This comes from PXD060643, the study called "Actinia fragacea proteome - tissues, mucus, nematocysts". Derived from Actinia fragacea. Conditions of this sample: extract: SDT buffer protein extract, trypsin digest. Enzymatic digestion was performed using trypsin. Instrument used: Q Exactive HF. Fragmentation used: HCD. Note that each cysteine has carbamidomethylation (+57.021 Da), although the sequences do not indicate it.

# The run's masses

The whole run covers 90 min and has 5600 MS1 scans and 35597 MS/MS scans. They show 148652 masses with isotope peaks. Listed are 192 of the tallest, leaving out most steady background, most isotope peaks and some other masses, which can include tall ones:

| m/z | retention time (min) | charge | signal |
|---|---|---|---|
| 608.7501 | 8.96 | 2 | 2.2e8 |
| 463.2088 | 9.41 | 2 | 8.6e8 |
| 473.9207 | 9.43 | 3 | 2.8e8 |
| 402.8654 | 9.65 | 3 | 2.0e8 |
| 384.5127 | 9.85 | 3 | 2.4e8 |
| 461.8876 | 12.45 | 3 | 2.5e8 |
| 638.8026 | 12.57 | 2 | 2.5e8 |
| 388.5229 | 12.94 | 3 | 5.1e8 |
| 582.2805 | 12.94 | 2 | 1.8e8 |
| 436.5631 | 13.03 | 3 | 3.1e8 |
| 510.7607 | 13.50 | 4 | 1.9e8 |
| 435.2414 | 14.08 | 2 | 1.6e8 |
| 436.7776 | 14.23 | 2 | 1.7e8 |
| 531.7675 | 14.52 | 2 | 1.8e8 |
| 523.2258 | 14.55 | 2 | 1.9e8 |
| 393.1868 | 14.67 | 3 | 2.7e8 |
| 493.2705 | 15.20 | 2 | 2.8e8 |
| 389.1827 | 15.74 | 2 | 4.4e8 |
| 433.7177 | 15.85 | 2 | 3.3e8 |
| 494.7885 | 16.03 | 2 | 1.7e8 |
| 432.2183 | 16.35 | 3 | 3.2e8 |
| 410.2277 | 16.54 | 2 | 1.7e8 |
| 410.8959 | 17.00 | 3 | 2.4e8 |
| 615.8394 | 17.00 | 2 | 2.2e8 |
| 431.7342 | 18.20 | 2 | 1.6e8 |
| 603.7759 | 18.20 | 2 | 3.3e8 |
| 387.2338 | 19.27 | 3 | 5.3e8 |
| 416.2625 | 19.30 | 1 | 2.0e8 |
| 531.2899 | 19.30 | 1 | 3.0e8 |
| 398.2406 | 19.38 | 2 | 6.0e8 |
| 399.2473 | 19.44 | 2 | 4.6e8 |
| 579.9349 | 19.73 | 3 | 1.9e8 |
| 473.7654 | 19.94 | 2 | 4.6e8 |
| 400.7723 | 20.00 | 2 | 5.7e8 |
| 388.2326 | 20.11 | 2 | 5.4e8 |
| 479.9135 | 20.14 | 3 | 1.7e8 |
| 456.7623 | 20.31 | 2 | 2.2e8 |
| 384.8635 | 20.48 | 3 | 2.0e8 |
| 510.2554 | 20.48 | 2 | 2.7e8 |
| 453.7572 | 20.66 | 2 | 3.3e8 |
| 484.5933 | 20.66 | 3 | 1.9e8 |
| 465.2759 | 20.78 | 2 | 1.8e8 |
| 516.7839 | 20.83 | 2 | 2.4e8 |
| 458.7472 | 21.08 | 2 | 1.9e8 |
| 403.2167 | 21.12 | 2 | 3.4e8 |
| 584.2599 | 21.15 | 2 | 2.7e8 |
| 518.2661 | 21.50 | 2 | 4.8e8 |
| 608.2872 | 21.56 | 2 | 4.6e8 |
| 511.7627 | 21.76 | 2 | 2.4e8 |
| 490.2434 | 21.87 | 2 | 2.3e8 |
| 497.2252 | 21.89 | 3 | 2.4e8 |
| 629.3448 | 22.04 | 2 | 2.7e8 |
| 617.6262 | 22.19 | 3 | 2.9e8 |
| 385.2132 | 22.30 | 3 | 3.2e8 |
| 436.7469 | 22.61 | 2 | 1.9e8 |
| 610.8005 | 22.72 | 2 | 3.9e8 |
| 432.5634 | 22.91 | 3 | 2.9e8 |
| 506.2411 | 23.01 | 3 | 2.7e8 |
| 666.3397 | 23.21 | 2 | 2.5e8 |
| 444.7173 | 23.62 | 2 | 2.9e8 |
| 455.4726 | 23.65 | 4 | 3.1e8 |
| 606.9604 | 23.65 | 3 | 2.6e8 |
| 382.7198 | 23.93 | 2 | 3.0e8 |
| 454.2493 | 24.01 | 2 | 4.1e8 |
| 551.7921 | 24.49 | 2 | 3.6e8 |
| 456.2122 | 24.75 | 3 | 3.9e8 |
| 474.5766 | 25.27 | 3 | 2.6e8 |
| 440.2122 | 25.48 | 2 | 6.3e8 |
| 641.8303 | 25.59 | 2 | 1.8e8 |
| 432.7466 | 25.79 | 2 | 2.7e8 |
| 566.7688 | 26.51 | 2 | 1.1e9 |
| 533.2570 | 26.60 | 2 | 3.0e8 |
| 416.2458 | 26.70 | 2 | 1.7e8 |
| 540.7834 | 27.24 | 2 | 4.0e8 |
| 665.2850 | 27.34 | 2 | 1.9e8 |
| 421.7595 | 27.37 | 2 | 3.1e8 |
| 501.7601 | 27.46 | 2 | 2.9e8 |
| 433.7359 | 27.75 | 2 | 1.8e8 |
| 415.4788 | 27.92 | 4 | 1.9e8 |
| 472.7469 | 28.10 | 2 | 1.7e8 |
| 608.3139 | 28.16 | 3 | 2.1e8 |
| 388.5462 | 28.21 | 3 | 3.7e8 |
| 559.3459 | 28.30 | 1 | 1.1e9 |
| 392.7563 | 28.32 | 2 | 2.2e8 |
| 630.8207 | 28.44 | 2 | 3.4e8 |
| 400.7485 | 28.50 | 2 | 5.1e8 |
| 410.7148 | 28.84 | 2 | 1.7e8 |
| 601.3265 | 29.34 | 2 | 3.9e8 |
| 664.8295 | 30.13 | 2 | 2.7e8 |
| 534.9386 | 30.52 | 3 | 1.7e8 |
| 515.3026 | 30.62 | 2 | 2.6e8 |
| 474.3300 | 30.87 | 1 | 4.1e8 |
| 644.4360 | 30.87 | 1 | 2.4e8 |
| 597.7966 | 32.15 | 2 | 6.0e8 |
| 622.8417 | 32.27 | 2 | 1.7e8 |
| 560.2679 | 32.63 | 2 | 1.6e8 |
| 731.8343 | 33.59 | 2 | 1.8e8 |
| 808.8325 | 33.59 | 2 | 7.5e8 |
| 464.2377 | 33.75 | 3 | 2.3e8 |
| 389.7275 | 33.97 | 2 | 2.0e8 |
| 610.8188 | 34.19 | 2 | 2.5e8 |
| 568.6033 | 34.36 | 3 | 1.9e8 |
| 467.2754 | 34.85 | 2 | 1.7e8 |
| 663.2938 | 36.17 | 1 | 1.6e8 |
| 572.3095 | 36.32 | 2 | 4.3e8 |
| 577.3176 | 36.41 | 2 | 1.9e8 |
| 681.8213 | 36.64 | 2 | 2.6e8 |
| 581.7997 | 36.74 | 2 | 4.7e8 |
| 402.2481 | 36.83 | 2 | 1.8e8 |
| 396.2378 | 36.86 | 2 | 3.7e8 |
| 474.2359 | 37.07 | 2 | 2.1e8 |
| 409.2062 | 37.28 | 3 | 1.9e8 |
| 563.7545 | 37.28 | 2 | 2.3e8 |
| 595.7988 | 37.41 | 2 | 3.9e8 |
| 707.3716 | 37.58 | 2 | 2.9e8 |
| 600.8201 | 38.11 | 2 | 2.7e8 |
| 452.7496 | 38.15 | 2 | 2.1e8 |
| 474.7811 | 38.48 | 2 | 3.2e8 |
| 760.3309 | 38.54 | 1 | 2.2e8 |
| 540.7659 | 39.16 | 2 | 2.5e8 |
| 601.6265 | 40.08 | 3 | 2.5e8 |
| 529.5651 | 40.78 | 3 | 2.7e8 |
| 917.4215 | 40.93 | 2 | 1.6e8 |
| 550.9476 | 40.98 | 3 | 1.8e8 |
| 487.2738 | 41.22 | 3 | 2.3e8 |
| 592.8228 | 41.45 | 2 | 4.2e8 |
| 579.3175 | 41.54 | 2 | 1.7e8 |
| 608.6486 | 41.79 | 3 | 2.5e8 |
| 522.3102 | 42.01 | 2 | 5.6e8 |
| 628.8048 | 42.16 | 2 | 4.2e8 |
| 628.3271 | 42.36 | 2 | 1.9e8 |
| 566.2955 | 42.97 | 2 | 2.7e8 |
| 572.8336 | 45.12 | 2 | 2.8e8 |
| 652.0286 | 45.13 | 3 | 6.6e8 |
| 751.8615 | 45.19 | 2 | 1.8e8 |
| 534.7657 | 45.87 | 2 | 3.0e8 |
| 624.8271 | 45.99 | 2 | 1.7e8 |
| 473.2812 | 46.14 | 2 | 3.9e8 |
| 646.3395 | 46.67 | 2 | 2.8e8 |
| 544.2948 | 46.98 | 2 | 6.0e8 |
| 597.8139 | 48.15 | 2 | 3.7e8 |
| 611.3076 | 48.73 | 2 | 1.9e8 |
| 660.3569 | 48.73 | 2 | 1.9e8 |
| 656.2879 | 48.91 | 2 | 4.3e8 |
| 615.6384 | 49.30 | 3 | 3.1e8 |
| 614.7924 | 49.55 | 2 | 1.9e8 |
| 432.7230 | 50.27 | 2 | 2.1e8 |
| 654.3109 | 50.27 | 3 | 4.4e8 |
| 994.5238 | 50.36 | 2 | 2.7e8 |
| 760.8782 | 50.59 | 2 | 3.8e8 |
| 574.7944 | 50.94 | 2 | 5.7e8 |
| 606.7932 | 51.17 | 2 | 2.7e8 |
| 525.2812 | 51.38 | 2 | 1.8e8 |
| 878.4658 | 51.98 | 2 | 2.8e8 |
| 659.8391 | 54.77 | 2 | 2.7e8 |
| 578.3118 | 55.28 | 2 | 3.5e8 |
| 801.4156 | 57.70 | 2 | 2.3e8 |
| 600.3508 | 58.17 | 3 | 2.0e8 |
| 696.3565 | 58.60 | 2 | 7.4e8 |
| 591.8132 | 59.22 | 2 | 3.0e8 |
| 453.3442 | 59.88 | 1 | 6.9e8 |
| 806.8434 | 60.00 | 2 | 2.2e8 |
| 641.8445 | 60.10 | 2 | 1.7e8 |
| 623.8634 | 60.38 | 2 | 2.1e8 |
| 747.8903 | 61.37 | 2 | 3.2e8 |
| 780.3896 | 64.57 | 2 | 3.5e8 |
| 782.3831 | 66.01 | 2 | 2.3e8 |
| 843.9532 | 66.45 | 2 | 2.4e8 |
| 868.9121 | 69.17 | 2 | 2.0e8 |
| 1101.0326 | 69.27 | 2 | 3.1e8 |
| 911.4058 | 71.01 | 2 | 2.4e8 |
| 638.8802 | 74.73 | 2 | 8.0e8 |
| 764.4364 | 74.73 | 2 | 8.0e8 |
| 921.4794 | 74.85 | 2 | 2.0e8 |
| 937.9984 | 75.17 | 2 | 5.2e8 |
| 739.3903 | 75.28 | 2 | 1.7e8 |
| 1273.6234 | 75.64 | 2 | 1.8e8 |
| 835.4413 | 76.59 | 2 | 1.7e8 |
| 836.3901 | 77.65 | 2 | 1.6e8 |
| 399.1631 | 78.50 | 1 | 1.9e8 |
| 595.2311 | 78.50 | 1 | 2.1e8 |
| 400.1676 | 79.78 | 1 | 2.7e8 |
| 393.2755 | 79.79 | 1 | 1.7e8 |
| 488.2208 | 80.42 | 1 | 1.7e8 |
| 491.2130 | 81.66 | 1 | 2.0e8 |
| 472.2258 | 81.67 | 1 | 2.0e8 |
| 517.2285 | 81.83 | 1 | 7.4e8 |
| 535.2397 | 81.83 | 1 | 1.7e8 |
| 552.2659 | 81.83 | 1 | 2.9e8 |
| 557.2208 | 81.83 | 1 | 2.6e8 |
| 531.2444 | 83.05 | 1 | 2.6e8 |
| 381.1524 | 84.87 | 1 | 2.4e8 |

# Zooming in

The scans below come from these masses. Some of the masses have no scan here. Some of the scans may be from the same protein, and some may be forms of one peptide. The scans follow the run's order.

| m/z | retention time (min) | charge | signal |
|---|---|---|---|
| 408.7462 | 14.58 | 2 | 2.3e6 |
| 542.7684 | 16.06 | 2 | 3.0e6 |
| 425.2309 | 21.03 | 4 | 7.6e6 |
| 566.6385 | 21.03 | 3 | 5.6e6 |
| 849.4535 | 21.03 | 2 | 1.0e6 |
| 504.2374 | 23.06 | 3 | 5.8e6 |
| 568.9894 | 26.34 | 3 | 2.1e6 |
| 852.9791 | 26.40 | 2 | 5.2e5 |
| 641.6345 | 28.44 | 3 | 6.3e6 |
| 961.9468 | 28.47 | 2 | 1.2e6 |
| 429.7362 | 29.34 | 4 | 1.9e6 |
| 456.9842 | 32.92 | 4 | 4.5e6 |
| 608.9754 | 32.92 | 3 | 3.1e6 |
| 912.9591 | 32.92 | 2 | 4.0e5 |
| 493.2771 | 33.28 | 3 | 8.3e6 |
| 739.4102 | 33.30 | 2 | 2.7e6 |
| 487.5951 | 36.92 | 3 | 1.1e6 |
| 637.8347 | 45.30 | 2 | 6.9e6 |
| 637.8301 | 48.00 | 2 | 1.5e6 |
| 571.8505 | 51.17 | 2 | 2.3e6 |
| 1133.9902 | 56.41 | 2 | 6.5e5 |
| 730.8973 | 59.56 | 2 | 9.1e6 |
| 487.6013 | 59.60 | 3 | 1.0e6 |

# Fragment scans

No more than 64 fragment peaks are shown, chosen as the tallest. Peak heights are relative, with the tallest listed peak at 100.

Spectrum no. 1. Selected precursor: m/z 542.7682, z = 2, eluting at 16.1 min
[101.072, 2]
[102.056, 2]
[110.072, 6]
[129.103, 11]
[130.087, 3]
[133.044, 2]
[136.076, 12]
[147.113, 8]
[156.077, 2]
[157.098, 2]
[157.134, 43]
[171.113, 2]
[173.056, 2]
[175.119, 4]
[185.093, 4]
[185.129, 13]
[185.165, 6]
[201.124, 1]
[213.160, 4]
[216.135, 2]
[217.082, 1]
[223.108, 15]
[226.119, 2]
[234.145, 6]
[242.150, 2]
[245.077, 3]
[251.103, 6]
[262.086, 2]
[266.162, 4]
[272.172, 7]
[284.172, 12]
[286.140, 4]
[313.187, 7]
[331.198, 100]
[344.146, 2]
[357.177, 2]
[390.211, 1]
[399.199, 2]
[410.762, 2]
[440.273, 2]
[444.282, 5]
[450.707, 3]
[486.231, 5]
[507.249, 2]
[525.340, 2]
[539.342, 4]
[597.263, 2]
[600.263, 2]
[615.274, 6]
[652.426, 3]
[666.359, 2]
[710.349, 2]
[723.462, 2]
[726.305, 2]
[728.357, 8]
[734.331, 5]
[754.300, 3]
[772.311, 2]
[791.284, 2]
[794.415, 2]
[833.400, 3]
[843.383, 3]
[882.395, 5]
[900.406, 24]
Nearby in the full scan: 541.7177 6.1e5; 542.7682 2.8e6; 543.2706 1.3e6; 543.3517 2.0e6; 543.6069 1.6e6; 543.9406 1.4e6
Labelled peaks: 102.056 imm. E | 110.072 imm. H | 129.103 y1-H2O | 130.087 y1-NH3 | 147.113 y1 | 157.134 a2 | 185.129 b2 | 242.150 b3 | 266.162 y2-H2O | 284.172 y2 | 286.140 internal LGD | 357.177 b4 | 399.199 y3 | 450.707 y8 2+ | 486.231 y4 | 507.249 y9 2+ | 597.263 y5-H2O | 615.274 y5 | 710.349 y6-H2O | 728.357 y6 | 843.383 y7 | 882.395 y8-H2O | 900.406 y8
Top candidate: ALGDLESDHK
Conf.: very strong
Not ruled out: n/a

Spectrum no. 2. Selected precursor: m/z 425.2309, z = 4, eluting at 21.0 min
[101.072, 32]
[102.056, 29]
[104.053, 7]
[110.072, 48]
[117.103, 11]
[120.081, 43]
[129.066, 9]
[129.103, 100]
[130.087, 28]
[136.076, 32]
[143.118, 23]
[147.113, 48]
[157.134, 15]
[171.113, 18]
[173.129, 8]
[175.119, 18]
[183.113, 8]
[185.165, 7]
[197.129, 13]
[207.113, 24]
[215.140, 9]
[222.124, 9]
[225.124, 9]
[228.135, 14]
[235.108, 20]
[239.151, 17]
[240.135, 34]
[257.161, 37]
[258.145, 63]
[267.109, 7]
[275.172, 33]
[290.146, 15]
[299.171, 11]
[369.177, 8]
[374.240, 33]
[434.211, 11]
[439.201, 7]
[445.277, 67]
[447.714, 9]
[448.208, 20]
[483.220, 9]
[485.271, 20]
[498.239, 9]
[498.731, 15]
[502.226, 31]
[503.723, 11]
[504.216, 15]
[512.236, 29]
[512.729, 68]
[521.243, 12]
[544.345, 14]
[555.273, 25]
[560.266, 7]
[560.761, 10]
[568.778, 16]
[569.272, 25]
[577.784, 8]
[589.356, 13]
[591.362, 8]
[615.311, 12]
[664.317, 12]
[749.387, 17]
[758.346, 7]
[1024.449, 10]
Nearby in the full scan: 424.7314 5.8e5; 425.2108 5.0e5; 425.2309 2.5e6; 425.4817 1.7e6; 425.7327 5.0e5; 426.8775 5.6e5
Labelled peaks: 101.072 a1 | 102.056 imm. E | 110.072 imm. H | 120.081 imm. F | 129.103 y1-H2O | 130.087 y1-NH3 | 143.118 internal VA-CO | 147.113 y1 | 171.113 internal VA | 228.135 internal VQ | 239.151 b2-H2O | 240.135 b2-NH3 | 257.161 b2 | 258.145 y2-NH3 | 267.109 internal HE | 275.172 y2 | 299.171 internal AVQ | 369.177 b3-NH3 | 374.240 y3 | 445.277 y4 | 447.714 b7-H2O 2+ | 448.208 b7-NH3 2+ | 483.220 b4-NH3 | 512.236 b8-H2O 2+ | 512.729 b8-NH3 2+ | 521.243 b8 2+ | 544.345 y5 | 568.778 b9-H2O 2+ | 569.272 b9-NH3 2+ | 577.784 b9 2+ | 758.346 b6-NH3 | 1024.449 b8-NH3
Top candidate: QKENFQHELVAVQK
Conf.: very strong
Not ruled out: n/a

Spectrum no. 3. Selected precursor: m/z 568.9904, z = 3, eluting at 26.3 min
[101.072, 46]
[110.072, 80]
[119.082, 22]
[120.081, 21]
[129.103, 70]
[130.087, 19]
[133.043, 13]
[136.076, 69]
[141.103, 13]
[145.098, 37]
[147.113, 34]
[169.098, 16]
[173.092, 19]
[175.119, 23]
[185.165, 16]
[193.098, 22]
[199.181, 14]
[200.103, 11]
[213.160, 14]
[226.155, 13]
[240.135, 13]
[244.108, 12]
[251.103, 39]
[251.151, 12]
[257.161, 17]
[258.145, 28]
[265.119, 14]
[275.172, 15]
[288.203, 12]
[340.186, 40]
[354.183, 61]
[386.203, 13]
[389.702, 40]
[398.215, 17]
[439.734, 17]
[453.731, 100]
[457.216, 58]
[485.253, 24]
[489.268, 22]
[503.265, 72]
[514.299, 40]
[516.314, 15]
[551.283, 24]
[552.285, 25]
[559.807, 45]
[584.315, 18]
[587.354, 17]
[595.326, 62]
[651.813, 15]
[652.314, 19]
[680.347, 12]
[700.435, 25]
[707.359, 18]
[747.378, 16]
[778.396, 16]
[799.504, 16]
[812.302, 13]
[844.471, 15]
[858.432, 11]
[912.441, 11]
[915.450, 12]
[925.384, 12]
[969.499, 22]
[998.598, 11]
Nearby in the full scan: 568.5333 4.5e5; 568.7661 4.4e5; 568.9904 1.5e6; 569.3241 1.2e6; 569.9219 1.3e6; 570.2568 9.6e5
Labelled peaks: 101.072 imm. Q | 110.072 imm. H | 129.103 y1-H2O | 130.087 y1-NH3 | 147.113 y1 | 185.165 internal VL-CO | 200.103 internal AQ | 213.160 internal VL | 251.151 internal LH | 257.161 y2-H2O | 258.145 y2-NH3 | 275.172 y2 | 354.183 b6 2+ | 386.203 y3-NH3 | 389.702 b7 2+ | 453.731 b8 2+ | 457.216 b4 | 503.265 b9 2+ | 516.314 y4 | 552.285 b5-H2O | 559.807 b10 2+ | 587.354 y5 | 595.326 b11 2+ | 700.435 y6 | 707.359 b6 | 778.396 b7 | 799.504 y7 | 998.598 y9
Top candidate: ARNDLHAQVLALQQK
Conf.: very strong
Not ruled out: n/a

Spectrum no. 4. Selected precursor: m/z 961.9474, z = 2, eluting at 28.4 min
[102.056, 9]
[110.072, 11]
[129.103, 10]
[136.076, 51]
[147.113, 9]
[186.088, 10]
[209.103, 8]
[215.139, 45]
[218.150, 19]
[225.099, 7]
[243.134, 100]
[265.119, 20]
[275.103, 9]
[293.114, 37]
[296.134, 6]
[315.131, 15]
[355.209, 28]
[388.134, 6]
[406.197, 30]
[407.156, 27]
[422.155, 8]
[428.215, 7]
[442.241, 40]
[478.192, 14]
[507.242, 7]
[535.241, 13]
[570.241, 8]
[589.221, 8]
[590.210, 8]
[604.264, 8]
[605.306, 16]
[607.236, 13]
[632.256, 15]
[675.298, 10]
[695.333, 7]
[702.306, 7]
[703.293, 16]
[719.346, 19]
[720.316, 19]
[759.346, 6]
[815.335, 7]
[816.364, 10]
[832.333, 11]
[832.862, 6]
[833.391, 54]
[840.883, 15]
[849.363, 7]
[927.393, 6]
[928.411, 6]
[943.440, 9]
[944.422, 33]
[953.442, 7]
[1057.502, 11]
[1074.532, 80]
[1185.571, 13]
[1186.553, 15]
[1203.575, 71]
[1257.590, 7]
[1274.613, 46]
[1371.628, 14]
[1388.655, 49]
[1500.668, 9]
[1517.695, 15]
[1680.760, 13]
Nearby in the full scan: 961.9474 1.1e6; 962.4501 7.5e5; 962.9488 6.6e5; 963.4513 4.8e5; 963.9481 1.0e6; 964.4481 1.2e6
Labelled peaks: 102.056 imm. E | 110.072 imm. H | 129.103 y1-H2O | 136.076 imm. Y | 147.113 y1 | 186.088 internal NA | 209.103 internal HA | 215.139 a2 | 218.150 y2 | 225.099 internal SH | 243.134 b2 | 265.119 internal EY-CO | 275.103 internal EY-H2O | 293.114 internal EY | 296.134 internal SHA | 315.131 internal ENA | 355.209 y3 | 406.197 b3 | 407.156 internal YEN | 422.155 internal EYE | 428.215 internal NAEL | 442.241 y4 | 478.192 internal YENA | 507.242 a4 | 535.241 b4 | 605.306 y5 | 632.256 b5-NH3 | 702.306 b6-H2O | 703.293 b6-NH3 | 719.346 y6 | 720.316 b6 | 759.346 y13 2+ | 816.364 y7-NH3 | 832.333 b7-NH3 | 833.391 y7 | 840.883 y14 2+ | 849.363 b7 | 943.440 y8-H2O | 953.442 precursor-NH3 2+ | 1057.502 y9-NH3 | 1074.532 y9 | 1185.571 y10-H2O | 1203.575 y10 | 1257.590 y11-NH3 | 1274.613 y11 | 1371.628 y12-NH3 | 1388.655 y12 | 1500.668 y13-NH3 | 1517.695 y13 | 1680.760 y14
Top candidate: LEYENAELQNNYSHAK
Conf.: very strong
Not ruled out: n/a

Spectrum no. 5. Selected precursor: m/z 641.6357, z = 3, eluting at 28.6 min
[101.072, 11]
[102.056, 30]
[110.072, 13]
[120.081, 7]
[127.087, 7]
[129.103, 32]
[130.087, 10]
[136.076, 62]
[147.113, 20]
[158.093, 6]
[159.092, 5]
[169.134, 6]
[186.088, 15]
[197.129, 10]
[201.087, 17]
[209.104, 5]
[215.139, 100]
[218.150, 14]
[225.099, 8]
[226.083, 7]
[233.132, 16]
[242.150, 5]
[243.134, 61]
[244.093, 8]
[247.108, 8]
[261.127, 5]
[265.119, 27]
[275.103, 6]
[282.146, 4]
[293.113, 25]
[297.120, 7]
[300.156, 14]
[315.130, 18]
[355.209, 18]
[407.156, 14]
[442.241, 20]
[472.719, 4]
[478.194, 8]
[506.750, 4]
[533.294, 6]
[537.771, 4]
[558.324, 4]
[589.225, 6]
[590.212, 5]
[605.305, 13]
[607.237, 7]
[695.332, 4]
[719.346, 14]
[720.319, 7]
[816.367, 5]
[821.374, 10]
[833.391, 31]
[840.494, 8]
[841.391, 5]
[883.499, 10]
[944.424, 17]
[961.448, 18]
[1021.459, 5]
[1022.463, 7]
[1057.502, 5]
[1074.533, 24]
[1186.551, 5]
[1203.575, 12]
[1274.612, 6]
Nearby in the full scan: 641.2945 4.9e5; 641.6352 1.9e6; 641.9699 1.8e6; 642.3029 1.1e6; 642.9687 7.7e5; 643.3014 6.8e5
Same neutral mass as scan 4, at another charge and at about the same time. Recurring here: that scan's y3, y4, y5, y6, y7, y9, y10 and y11.
Labelled peaks: 101.072 imm. Q | 102.056 imm. E | 110.072 imm. H | 129.103 y1-H2O | 130.087 y1-NH3 | 136.076 imm. Y | 147.113 y1 | 158.093 internal NA-CO | 186.088 internal NA | 201.087 internal AE | 209.104 internal HA | 215.139 a2 | 218.150 y2 | 225.099 internal SH | 226.083 internal EN-H2O | 242.150 internal LQ | 243.134 b2 | 244.093 internal EN | 265.119 internal EY-CO | 275.103 internal EY-H2O | 293.113 internal EY | 297.120 internal ENA-H2O | 315.130 internal ENA | 355.209 y3 | 407.156 internal YEN | 442.241 y4 | 472.719 y8-NH3 2+ | 478.194 internal YENA | 537.771 y9 2+ | 605.305 y5 | 719.346 y6 | 720.319 b6 | 816.367 y7-NH3 | 833.391 y7 | 961.448 y8 | 1057.502 y9-NH3 | 1074.533 y9 | 1203.575 y10 | 1274.612 y11
Top candidate: LEYENAELQNNYSHAK
Conf.: very strong
Not ruled out: n/a

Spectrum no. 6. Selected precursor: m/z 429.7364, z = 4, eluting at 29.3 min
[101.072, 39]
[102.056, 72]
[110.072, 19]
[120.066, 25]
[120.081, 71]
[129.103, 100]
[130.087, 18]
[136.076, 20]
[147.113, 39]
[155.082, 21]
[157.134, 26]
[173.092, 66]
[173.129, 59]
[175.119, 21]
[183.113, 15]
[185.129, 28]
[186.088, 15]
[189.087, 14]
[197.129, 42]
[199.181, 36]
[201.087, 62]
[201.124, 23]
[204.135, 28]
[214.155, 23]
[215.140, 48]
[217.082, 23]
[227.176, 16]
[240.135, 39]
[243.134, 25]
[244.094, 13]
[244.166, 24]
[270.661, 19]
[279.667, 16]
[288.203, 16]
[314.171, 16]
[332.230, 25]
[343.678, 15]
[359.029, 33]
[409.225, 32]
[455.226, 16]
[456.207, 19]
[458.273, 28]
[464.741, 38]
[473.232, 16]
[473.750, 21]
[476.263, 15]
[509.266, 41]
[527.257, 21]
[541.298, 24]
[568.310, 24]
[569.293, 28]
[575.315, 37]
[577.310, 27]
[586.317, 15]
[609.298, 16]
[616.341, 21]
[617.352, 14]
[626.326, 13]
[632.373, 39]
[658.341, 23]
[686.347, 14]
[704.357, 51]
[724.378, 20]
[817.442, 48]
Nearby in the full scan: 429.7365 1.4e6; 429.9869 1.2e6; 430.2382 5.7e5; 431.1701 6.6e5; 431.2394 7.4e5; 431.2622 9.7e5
Labelled peaks: 101.072 a1 | 102.056 imm. E | 129.103 y1-H2O | 130.087 y1-NH3 | 147.113 y1 | 204.135 y2 | 240.135 b2-NH3 | 314.171 internal LAE | 332.230 y3 | 343.678 y6-H2O 2+ | 409.225 y7 2+ | 455.226 b4-H2O | 456.207 b4-NH3 | 464.741 y8-H2O 2+ | 473.232 b4 | 473.750 y8 2+ | 509.266 y9 2+ | 568.310 b5-H2O | 569.293 b5-NH3 | 575.315 y5 | 586.317 b5 | 686.347 y6-H2O | 704.357 y6 | 817.442 y7
Top candidate: QKSEILAELENEKGK
Conf.: very strong
Not ruled out: n/a

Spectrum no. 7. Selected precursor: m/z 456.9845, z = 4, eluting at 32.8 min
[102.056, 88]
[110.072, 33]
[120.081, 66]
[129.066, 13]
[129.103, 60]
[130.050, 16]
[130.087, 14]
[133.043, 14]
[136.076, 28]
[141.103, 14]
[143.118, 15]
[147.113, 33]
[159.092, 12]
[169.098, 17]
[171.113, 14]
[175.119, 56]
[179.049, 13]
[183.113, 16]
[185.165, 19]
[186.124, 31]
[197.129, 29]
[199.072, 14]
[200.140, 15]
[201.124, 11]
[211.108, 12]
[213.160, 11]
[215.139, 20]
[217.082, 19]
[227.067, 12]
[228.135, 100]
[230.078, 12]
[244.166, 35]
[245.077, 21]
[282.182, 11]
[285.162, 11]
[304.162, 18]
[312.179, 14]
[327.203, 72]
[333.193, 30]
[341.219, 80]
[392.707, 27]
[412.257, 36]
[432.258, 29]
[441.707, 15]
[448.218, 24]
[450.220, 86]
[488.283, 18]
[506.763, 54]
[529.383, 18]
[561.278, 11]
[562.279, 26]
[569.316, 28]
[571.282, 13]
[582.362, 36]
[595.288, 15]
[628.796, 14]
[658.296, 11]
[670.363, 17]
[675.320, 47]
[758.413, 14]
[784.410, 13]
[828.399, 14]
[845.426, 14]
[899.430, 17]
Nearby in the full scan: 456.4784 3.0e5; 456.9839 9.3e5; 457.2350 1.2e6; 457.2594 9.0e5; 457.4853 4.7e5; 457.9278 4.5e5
Labelled peaks: 102.056 imm. E | 110.072 imm. H | 175.119 y1 | 200.140 a2 | 211.108 b2-NH3 | 228.135 b2 | 285.162 y4 2+ | 304.162 y2 | 327.203 b3 | 392.707 y6 2+ | 432.258 y3 | 441.707 y7-NH3 2+ | 450.220 y7 2+ | 506.763 y8 2+ | 562.279 y9-H2O 2+ | 569.316 y4 | 571.282 y9 2+ | 628.796 y10 2+ | 670.363 y5 | 784.410 y6 | 899.430 y7
Top candidate: LNVLEDELDNTHKER
Conf.: very strong
Not ruled out: n/a

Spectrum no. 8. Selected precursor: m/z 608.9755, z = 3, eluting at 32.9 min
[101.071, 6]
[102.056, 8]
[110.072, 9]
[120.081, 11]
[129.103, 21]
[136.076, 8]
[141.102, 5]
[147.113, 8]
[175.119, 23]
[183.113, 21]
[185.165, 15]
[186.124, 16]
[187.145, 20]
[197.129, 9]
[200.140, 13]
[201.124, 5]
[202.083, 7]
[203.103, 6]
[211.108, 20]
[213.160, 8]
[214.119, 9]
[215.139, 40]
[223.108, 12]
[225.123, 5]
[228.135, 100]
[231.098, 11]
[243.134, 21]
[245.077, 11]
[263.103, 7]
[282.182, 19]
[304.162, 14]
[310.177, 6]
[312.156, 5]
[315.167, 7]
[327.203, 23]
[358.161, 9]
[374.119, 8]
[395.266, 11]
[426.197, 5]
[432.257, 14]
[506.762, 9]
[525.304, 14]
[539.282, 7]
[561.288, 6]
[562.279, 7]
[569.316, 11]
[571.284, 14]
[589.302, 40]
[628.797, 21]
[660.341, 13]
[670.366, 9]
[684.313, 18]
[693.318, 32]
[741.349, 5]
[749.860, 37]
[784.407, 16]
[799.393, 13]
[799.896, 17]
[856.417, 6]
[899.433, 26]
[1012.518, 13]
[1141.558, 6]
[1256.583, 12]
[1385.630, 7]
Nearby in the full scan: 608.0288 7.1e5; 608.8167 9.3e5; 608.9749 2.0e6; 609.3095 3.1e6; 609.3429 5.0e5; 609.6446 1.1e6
Same neutral mass as scan 7, in a different charge state and at about the same time. The peaks in common include that scan's y3, y4, y5, y6, y7, y8 2+, y9 2+ and y10 2+.
Labelled peaks: 102.056 imm. E | 110.072 imm. H | 175.119 y1 | 185.165 internal VL-CO | 186.124 internal NV-CO | 200.140 a2 | 211.108 b2-NH3 | 213.160 internal VL | 214.119 internal NV | 215.139 internal LE-CO | 225.123 internal LE-H2O | 228.135 b2 | 243.134 internal LE | 245.077 internal ED | 304.162 y2 | 310.177 b3-NH3 | 327.203 b3 | 358.161 internal LED | 374.119 internal EDE | 432.257 y3 | 506.762 y8 2+ | 562.279 y9-H2O 2+ | 569.316 y4 | 571.284 y9 2+ | 628.797 y10 2+ | 670.366 y5 | 684.313 y11-H2O 2+ | 693.318 y11 2+ | 741.349 y12-NH3 2+ | 749.860 y12 2+ | 784.407 y6 | 799.393 y13 2+ | 799.896 y13 2+ iso1 | 856.417 y14 2+ | 899.433 y7 | 1012.518 y8 | 1141.558 y9 | 1385.630 y11
Top candidate: LNVLEDELDNTHKER
Conf.: very strong
Not ruled out: n/a

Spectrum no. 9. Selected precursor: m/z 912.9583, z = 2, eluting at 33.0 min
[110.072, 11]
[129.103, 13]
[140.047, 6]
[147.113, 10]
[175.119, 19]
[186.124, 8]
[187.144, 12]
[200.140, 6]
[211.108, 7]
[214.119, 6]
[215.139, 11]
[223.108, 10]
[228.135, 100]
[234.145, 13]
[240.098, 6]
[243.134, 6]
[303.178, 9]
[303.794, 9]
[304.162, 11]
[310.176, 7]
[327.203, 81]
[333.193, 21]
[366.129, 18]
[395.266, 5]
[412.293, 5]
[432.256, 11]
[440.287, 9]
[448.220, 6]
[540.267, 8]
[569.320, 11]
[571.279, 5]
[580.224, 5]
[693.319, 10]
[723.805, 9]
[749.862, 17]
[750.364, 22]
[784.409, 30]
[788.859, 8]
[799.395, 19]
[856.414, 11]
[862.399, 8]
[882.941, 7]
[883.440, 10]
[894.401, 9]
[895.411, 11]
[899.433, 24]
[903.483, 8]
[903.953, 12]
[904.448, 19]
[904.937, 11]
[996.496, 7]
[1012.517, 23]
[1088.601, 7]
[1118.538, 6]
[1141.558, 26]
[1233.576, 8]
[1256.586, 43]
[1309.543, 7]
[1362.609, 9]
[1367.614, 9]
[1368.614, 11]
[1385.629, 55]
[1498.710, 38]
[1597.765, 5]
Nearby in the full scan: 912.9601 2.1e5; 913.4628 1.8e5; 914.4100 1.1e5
Same neutral mass as scan 8, in a different charge state and at about the same time. Recurring here: that scan's y8, y9, y9 2+, y11, y11 2+, y12 2+, y13 2+ and y14 2+.
Labelled peaks: 110.072 imm. H | 175.119 y1 | 186.124 internal NV-CO | 200.140 a2 | 211.108 b2-NH3 | 214.119 internal NV | 215.139 internal LE-CO | 228.135 b2 | 243.134 internal LE | 304.162 y2 | 310.176 b3-NH3 | 327.203 b3 | 412.293 a4 | 432.256 y3 | 440.287 b4 | 571.279 y9 2+ | 693.319 y11 2+ | 749.862 y12 2+ | 750.364 y12 2+ iso1 | 784.409 y6 | 799.395 y13 2+ | 856.414 y14 2+ | 899.433 y7 | 903.953 precursor-H2O 2+ | 904.448 precursor-NH3 2+ | 1012.517 y8 | 1141.558 y9 | 1256.586 b11 | 1367.614 y11-H2O | 1368.614 y11-NH3 | 1385.629 y11 | 1498.710 y12 | 1597.765 y13
Top candidate: LNVLEDELDNTHKER
Conf.: very strong
Not ruled out: n/a

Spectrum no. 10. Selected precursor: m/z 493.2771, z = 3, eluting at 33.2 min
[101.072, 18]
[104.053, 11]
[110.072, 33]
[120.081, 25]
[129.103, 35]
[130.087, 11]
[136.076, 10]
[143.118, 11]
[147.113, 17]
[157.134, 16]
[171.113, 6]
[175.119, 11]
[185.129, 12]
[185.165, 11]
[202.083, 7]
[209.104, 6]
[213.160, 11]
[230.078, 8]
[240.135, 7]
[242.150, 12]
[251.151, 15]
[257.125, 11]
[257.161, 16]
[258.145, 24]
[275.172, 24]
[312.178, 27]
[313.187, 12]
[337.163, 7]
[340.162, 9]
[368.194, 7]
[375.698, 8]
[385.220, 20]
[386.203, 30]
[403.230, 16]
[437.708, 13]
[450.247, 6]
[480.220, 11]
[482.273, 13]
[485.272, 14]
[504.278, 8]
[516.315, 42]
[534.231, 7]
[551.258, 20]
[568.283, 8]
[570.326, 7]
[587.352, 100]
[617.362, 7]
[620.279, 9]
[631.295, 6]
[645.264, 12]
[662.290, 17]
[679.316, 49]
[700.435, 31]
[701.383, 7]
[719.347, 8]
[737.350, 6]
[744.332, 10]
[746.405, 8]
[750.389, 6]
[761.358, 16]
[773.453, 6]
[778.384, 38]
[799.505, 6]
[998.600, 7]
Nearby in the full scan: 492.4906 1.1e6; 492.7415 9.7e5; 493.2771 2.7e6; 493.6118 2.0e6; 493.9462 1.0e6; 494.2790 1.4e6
Against scan 3, this peptide measures about 227.14 Da lighter. The peaks in common include that scan's y1, y2, y4, y5, y6, y7 and y9. Moved by the same mass, divided by the ion's charge: scan 3's b4 to 230.078 (b2 here), b6 to 480.220 (b4 here), b7 to 551.258 (b5 here), b8 2+ to 340.162 (b6 2+ here).
Labelled peaks: 101.072 imm. Q | 110.072 imm. H | 129.103 y1-H2O | 130.087 y1-NH3 | 147.113 y1 | 157.134 internal LA-CO | 185.129 internal LA | 185.165 internal VL-CO | 202.083 a2 | 209.104 internal HA | 213.160 internal VL | 230.078 b2 | 242.150 internal LQ | 251.151 internal LH | 257.125 internal QQ | 257.161 y2-H2O | 258.145 y2-NH3 | 275.172 y2 | 313.187 internal ALQ | 337.163 internal HAQ | 340.162 b6 2+ | 385.220 y3-H2O | 386.203 y3-NH3 | 403.230 y3 | 450.247 internal LHAQ | 480.220 b4 | 516.315 y4 | 534.231 b5-NH3 | 551.258 b5 | 570.326 y5-NH3 | 587.352 y5 | 662.290 b6-NH3 | 679.316 b6 | 700.435 y6 | 750.389 a7 | 761.358 b7-NH3 | 778.384 b7 | 799.505 y7 | 998.600 y9
Top candidate: NDLHAQVLALQQK
Conf.: very strong
Not ruled out: n/a

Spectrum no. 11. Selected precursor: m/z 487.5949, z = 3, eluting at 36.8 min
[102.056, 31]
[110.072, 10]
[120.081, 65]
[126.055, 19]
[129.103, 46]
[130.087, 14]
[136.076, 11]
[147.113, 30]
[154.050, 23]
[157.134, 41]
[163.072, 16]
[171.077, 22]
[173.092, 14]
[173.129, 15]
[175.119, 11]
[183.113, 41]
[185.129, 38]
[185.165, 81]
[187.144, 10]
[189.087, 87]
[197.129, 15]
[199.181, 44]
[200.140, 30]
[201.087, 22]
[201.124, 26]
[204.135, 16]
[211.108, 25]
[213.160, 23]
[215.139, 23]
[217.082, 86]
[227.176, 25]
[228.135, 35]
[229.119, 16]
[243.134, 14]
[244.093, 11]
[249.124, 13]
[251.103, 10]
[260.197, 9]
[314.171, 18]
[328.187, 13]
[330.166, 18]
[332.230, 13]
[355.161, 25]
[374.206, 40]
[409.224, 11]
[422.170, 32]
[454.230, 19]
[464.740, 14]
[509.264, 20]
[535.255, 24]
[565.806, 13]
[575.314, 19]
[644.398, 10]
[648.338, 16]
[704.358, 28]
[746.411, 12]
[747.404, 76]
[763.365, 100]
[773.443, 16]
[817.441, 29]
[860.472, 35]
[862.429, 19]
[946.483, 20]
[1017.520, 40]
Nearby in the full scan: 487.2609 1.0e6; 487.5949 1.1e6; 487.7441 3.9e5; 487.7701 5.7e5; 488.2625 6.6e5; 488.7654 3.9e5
Labelled peaks: 102.056 imm. E | 129.103 y1-H2O | 130.087 y1-NH3 | 147.113 y1 | 189.087 a2 | 204.135 y2 | 217.082 b2 | 314.171 internal LAE | 330.166 b3 | 332.230 y3 | 409.224 y7 2+ | 464.740 y8-H2O 2+ | 509.264 y9 2+ | 565.806 y10 2+ | 575.314 y5 | 704.358 y6 | 817.441 y7 | 946.483 y8 | 1017.520 y9
Top candidate: SEILAELENEKGK at M+1
Conf.: very strong
Not ruled out: n/a

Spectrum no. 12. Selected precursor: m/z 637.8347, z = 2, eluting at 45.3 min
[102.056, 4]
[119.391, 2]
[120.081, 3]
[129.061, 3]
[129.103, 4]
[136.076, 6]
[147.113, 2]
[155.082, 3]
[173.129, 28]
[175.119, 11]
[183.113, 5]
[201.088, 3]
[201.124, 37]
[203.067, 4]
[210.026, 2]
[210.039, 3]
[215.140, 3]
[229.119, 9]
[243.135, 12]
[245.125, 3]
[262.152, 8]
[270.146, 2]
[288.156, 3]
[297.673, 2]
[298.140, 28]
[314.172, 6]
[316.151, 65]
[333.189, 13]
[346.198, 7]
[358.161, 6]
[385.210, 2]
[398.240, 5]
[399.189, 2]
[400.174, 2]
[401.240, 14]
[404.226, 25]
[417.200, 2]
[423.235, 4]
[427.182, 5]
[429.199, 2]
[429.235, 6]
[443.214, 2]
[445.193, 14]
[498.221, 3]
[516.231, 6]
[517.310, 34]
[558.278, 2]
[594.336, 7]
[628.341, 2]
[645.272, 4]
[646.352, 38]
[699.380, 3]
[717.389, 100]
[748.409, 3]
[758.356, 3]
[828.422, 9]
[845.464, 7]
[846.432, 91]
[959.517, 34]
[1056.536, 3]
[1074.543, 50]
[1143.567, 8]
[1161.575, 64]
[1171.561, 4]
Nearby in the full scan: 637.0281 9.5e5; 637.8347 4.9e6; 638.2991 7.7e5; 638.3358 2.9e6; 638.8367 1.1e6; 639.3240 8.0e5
Labelled peaks: 102.056 imm. E | 173.129 a2 | 175.119 y1 | 183.113 b2-H2O | 201.088 internal EA | 201.124 b2 | 203.067 internal SD | 215.140 internal LE-CO | 229.119 internal DL | 243.135 internal LE | 245.125 y2-NH3 | 262.152 y2 | 288.156 a3 | 298.140 b3-H2O | 314.172 internal LEA | 316.151 b3 | 333.189 y3 | 358.161 internal DLE | 385.210 internal AELA | 401.240 a4 | 404.226 y4 | 429.199 internal DLEA | 429.235 b4 | 443.214 internal LEAE | 445.193 internal SDLE | 517.310 y5 | 558.278 b5 | 628.341 y6-H2O | 646.352 y6 | 699.380 y7-H2O | 717.389 y7 | 758.356 b7 | 828.422 y8-H2O | 846.432 y8 | 959.517 y9 | 1056.536 y10-H2O | 1074.543 y10 | 1143.567 y11-H2O | 1161.575 y11
Top candidate: ISDLEAELAASR
Conf.: very strong
Not ruled out: n/a

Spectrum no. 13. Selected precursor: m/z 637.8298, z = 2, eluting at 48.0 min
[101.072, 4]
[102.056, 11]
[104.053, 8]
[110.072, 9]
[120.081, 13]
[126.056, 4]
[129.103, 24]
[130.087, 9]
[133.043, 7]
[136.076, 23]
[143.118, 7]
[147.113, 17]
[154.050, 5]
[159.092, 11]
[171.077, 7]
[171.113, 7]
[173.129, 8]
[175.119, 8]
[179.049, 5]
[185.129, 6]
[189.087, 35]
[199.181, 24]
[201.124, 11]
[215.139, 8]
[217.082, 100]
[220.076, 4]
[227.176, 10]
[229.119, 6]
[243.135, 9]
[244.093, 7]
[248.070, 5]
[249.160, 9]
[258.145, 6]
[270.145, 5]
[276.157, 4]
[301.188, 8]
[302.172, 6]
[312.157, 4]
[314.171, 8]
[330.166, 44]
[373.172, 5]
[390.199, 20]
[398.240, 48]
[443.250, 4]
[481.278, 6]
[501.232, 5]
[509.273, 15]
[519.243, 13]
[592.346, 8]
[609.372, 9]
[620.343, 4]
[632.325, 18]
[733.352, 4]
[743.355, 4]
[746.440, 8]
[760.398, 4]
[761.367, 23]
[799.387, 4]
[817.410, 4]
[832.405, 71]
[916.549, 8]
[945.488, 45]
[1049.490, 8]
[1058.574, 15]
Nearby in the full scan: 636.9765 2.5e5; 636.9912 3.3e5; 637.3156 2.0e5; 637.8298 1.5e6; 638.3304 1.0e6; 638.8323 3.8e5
Labelled peaks: 102.056 imm. E | 129.103 y1-H2O | 130.087 y1-NH3 | 147.113 y1 | 185.129 internal LA | 189.087 a2 | 199.181 internal IL-CO | 215.139 internal EI-CO | 217.082 b2 | 227.176 internal IL | 243.135 internal EI | 244.093 internal EN | 258.145 y2-H2O | 276.157 y2 | 302.172 a3 | 312.157 b3-H2O | 314.171 internal LAE | 330.166 b3 | 373.172 y3-NH3 | 390.199 y3 | 443.250 b4 | 501.232 y4-H2O | 519.243 y4 | 632.325 y5 | 743.355 y6-H2O | 761.367 y6 | 832.405 y7 | 945.488 y8 | 1058.574 y9
Top candidate: SEILAELENEK
Conf.: very strong
Not ruled out: n/a

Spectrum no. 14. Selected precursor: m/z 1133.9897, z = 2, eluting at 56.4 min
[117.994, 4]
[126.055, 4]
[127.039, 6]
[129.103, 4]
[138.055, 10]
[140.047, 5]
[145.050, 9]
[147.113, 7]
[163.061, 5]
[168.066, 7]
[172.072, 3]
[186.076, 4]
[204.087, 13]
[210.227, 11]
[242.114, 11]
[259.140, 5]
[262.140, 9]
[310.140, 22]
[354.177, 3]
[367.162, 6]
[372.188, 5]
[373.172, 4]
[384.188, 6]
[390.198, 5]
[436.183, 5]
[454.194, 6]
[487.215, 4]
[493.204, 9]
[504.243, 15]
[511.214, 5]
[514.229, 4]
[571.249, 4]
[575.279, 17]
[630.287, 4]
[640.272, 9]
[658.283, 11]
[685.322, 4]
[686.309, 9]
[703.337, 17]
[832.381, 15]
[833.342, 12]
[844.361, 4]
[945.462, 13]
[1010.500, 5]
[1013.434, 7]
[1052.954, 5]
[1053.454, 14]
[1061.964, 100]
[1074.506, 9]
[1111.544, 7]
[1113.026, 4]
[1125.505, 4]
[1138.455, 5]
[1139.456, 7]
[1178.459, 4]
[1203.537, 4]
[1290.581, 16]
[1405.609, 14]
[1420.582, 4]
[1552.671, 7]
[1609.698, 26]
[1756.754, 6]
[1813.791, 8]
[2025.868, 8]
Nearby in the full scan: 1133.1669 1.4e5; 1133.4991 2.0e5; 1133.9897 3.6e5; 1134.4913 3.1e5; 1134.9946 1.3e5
Labelled peaks: 129.103 y1-H2O | 147.113 y1 | 242.114 b3 | 262.140 y2 | 310.140 internal PPD | 367.162 internal GPPD | 372.188 y3-H2O | 373.172 y3-NH3 | 390.198 y3 | 436.183 b5-H2O | 454.194 b5 | 487.215 y4-NH3 | 493.204 b6-H2O | 504.243 y4 | 511.214 b6 | 514.229 internal PPDGF | 571.249 internal PPDGFG | 575.279 y5 | 630.287 a7 | 640.272 b7-H2O | 658.283 b7 | 685.322 y6-H2O | 686.309 y6-NH3 | 703.337 y6 | 832.381 y7 | 844.361 b9-H2O | 945.462 y8 | 1013.434 y18 2+ | 1052.954 y19-H2O 2+ | 1053.454 y19-NH3 2+ | 1061.964 y19 2+ | 1074.506 y9 | 1290.581 y11 | 1405.609 y12 | 1552.671 y13 | 1609.698 y14 | 1756.754 y15 | 1813.791 y16 | 2025.868 y18
Top candidate: SGPPDGFGFDSEELEQANQDK
Conf.: very strong
Not ruled out: n/a

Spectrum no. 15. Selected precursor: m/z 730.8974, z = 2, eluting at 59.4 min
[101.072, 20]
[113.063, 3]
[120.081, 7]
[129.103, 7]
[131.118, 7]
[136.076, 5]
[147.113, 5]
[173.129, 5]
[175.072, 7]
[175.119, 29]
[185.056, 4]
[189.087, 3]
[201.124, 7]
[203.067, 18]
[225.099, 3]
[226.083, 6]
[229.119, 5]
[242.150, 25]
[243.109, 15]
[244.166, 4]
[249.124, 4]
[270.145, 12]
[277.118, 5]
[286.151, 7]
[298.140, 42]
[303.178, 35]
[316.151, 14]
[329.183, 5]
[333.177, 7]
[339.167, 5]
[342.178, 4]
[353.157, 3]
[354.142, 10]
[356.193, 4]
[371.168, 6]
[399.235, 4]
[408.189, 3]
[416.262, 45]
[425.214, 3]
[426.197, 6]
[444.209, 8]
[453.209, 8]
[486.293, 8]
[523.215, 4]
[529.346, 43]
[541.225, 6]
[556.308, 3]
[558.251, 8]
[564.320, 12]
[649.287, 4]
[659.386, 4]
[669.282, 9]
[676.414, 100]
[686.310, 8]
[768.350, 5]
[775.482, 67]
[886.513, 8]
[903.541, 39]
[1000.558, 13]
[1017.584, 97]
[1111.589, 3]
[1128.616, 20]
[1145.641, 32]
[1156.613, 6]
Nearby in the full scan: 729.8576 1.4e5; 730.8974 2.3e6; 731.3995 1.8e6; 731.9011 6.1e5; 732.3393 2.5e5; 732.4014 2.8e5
Labelled peaks: 101.072 imm. Q | 120.081 imm. F | 173.129 internal SL-CO | 175.072 a2 | 175.119 y1 | 185.056 b2-H2O | 201.124 internal SL | 203.067 b2 | 242.150 internal LQ | 243.109 internal QN | 286.151 y2-NH3 | 298.140 b3-H2O | 303.178 y2 | 316.151 b3 | 329.183 internal SLQ | 342.178 internal NQV | 356.193 internal LQN | 371.168 internal QNQ | 399.235 y3-NH3 | 416.262 y3 | 426.197 b4-H2O | 444.209 b4 | 529.346 y4 | 541.225 b5-NH3 | 558.251 b5 | 659.386 y5-NH3 | 669.282 b6-NH3 | 676.414 y5 | 686.310 b6 | 768.350 b7-NH3 | 775.482 y6 | 886.513 y7-NH3 | 903.541 y7 | 1000.558 y8-NH3 | 1017.584 y8 | 1128.616 y9-NH3 | 1145.641 y9
Top candidate: DSLQNQVFLLQR
Conf.: very strong
Not ruled out: n/a

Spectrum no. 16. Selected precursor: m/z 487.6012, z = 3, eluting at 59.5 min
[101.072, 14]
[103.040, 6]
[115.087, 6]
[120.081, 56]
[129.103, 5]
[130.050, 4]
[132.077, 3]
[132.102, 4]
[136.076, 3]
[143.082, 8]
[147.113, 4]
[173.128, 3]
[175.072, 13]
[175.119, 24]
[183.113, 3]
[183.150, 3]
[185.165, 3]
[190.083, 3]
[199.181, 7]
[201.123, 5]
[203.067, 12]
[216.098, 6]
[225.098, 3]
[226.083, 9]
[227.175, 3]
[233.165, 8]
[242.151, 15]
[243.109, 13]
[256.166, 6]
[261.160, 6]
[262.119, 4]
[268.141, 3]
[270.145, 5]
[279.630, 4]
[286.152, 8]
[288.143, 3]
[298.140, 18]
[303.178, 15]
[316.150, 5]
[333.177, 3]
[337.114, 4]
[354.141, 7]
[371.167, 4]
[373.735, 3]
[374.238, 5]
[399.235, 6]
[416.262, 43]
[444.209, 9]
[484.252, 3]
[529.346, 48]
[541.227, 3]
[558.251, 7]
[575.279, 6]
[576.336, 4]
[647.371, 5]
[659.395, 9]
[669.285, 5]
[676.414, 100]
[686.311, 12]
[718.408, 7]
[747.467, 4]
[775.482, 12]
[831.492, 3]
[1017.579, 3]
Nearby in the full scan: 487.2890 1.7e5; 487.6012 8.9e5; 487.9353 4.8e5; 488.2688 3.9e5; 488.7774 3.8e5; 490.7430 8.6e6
The same neutral mass as scan 15, in a different charge state and at about the same time. Recurring here: scan 15's b6, y1, y2, y3, y4, y5, y6 and y8.
Labelled peaks: 101.072 imm. Q | 120.081 imm. F | 173.128 internal SL-CO | 175.072 a2 | 175.119 y1 | 183.113 internal SL-H2O | 199.181 internal LL-CO | 201.123 internal SL | 203.067 b2 | 227.175 internal LL | 233.165 internal FL-CO | 242.151 internal LQ | 243.109 internal QN | 261.160 internal FL | 286.152 y2-NH3 | 298.140 b3-H2O | 303.178 y2 | 316.150 b3 | 371.167 internal QNQ | 399.235 y3-NH3 | 416.262 y3 | 444.209 b4 | 484.252 internal LQNQ | 529.346 y4 | 541.227 b5-NH3 | 558.251 b5 | 669.285 b6-NH3 | 676.414 y5 | 686.311 b6 | 775.482 y6 | 1017.579 y8
Top candidate: DSLQNQVFLLQR
Conf.: very strong
Not ruled out: n/a

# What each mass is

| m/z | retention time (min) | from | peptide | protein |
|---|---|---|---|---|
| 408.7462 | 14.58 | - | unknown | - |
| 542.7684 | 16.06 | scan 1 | ALGDLESDHK | Major antigen-like (A0A6P8IMP2) |
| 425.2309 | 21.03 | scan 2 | QKENFQHELVAVQK | Major antigen-like (A0A6P8IMP2) |
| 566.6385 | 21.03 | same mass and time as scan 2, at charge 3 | QKENFQHELVAVQK | Major antigen-like (A0A6P8IMP2) |
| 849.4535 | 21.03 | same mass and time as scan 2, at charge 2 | QKENFQHELVAVQK | Major antigen-like (A0A6P8IMP2) |
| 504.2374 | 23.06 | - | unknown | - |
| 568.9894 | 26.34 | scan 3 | ARNDLHAQVLALQQK | Major antigen-like (A0A6P8IMP2) |
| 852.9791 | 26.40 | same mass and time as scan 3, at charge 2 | ARNDLHAQVLALQQK | Major antigen-like (A0A6P8IMP2) |
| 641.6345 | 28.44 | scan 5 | LEYENAELQNNYSHAK | Major antigen-like (A0A6P8IMP2) |
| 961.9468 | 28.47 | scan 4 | LEYENAELQNNYSHAK | Major antigen-like (A0A6P8IMP2) |
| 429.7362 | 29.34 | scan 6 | QKSEILAELENEKGK | Major antigen-like (A0A6P8IMP2) |
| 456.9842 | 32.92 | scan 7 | LNVLEDELDNTHKER | Major antigen-like (A0A6P8IMP2) |
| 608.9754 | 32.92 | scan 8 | LNVLEDELDNTHKER | Major antigen-like (A0A6P8IMP2) |
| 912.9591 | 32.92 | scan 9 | LNVLEDELDNTHKER | Major antigen-like (A0A6P8IMP2) |
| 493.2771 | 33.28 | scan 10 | NDLHAQVLALQQK | Major antigen-like (A0A6P8IMP2) |
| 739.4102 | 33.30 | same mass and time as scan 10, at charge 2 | NDLHAQVLALQQK | Major antigen-like (A0A6P8IMP2) |
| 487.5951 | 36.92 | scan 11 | SEILAELENEKGK at M+1 | Major antigen-like (A0A6P8IMP2) |
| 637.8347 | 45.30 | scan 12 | ISDLEAELAASR | Major antigen-like (A0A6P8IMP2) |
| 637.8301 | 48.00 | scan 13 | SEILAELENEK | Major antigen-like (A0A6P8IMP2) |
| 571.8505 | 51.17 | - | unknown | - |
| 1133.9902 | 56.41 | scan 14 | SGPPDGFGFDSEELEQANQDK | Major antigen-like (A0A6P8IMP2) |
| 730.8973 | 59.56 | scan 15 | DSLQNQVFLLQR | Major antigen-like (A0A6P8IMP2) |
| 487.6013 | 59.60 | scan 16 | DSLQNQVFLLQR | Major antigen-like (A0A6P8IMP2) |

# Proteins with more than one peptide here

- Scans 1, 2, 3, 4, 5, 6, 7, 8, 9, 10, 11, 12, 13, 14, 15 and 16: 12 peptides of Major antigen-like (LOC116302483, A0A6P8IMP2, Actinia tenebrosa). These scans cover residues 346-359, 376-387, 417-428, 463-483, 500-515, 531-545, 629-638 and 671-700 of its 3012 residues.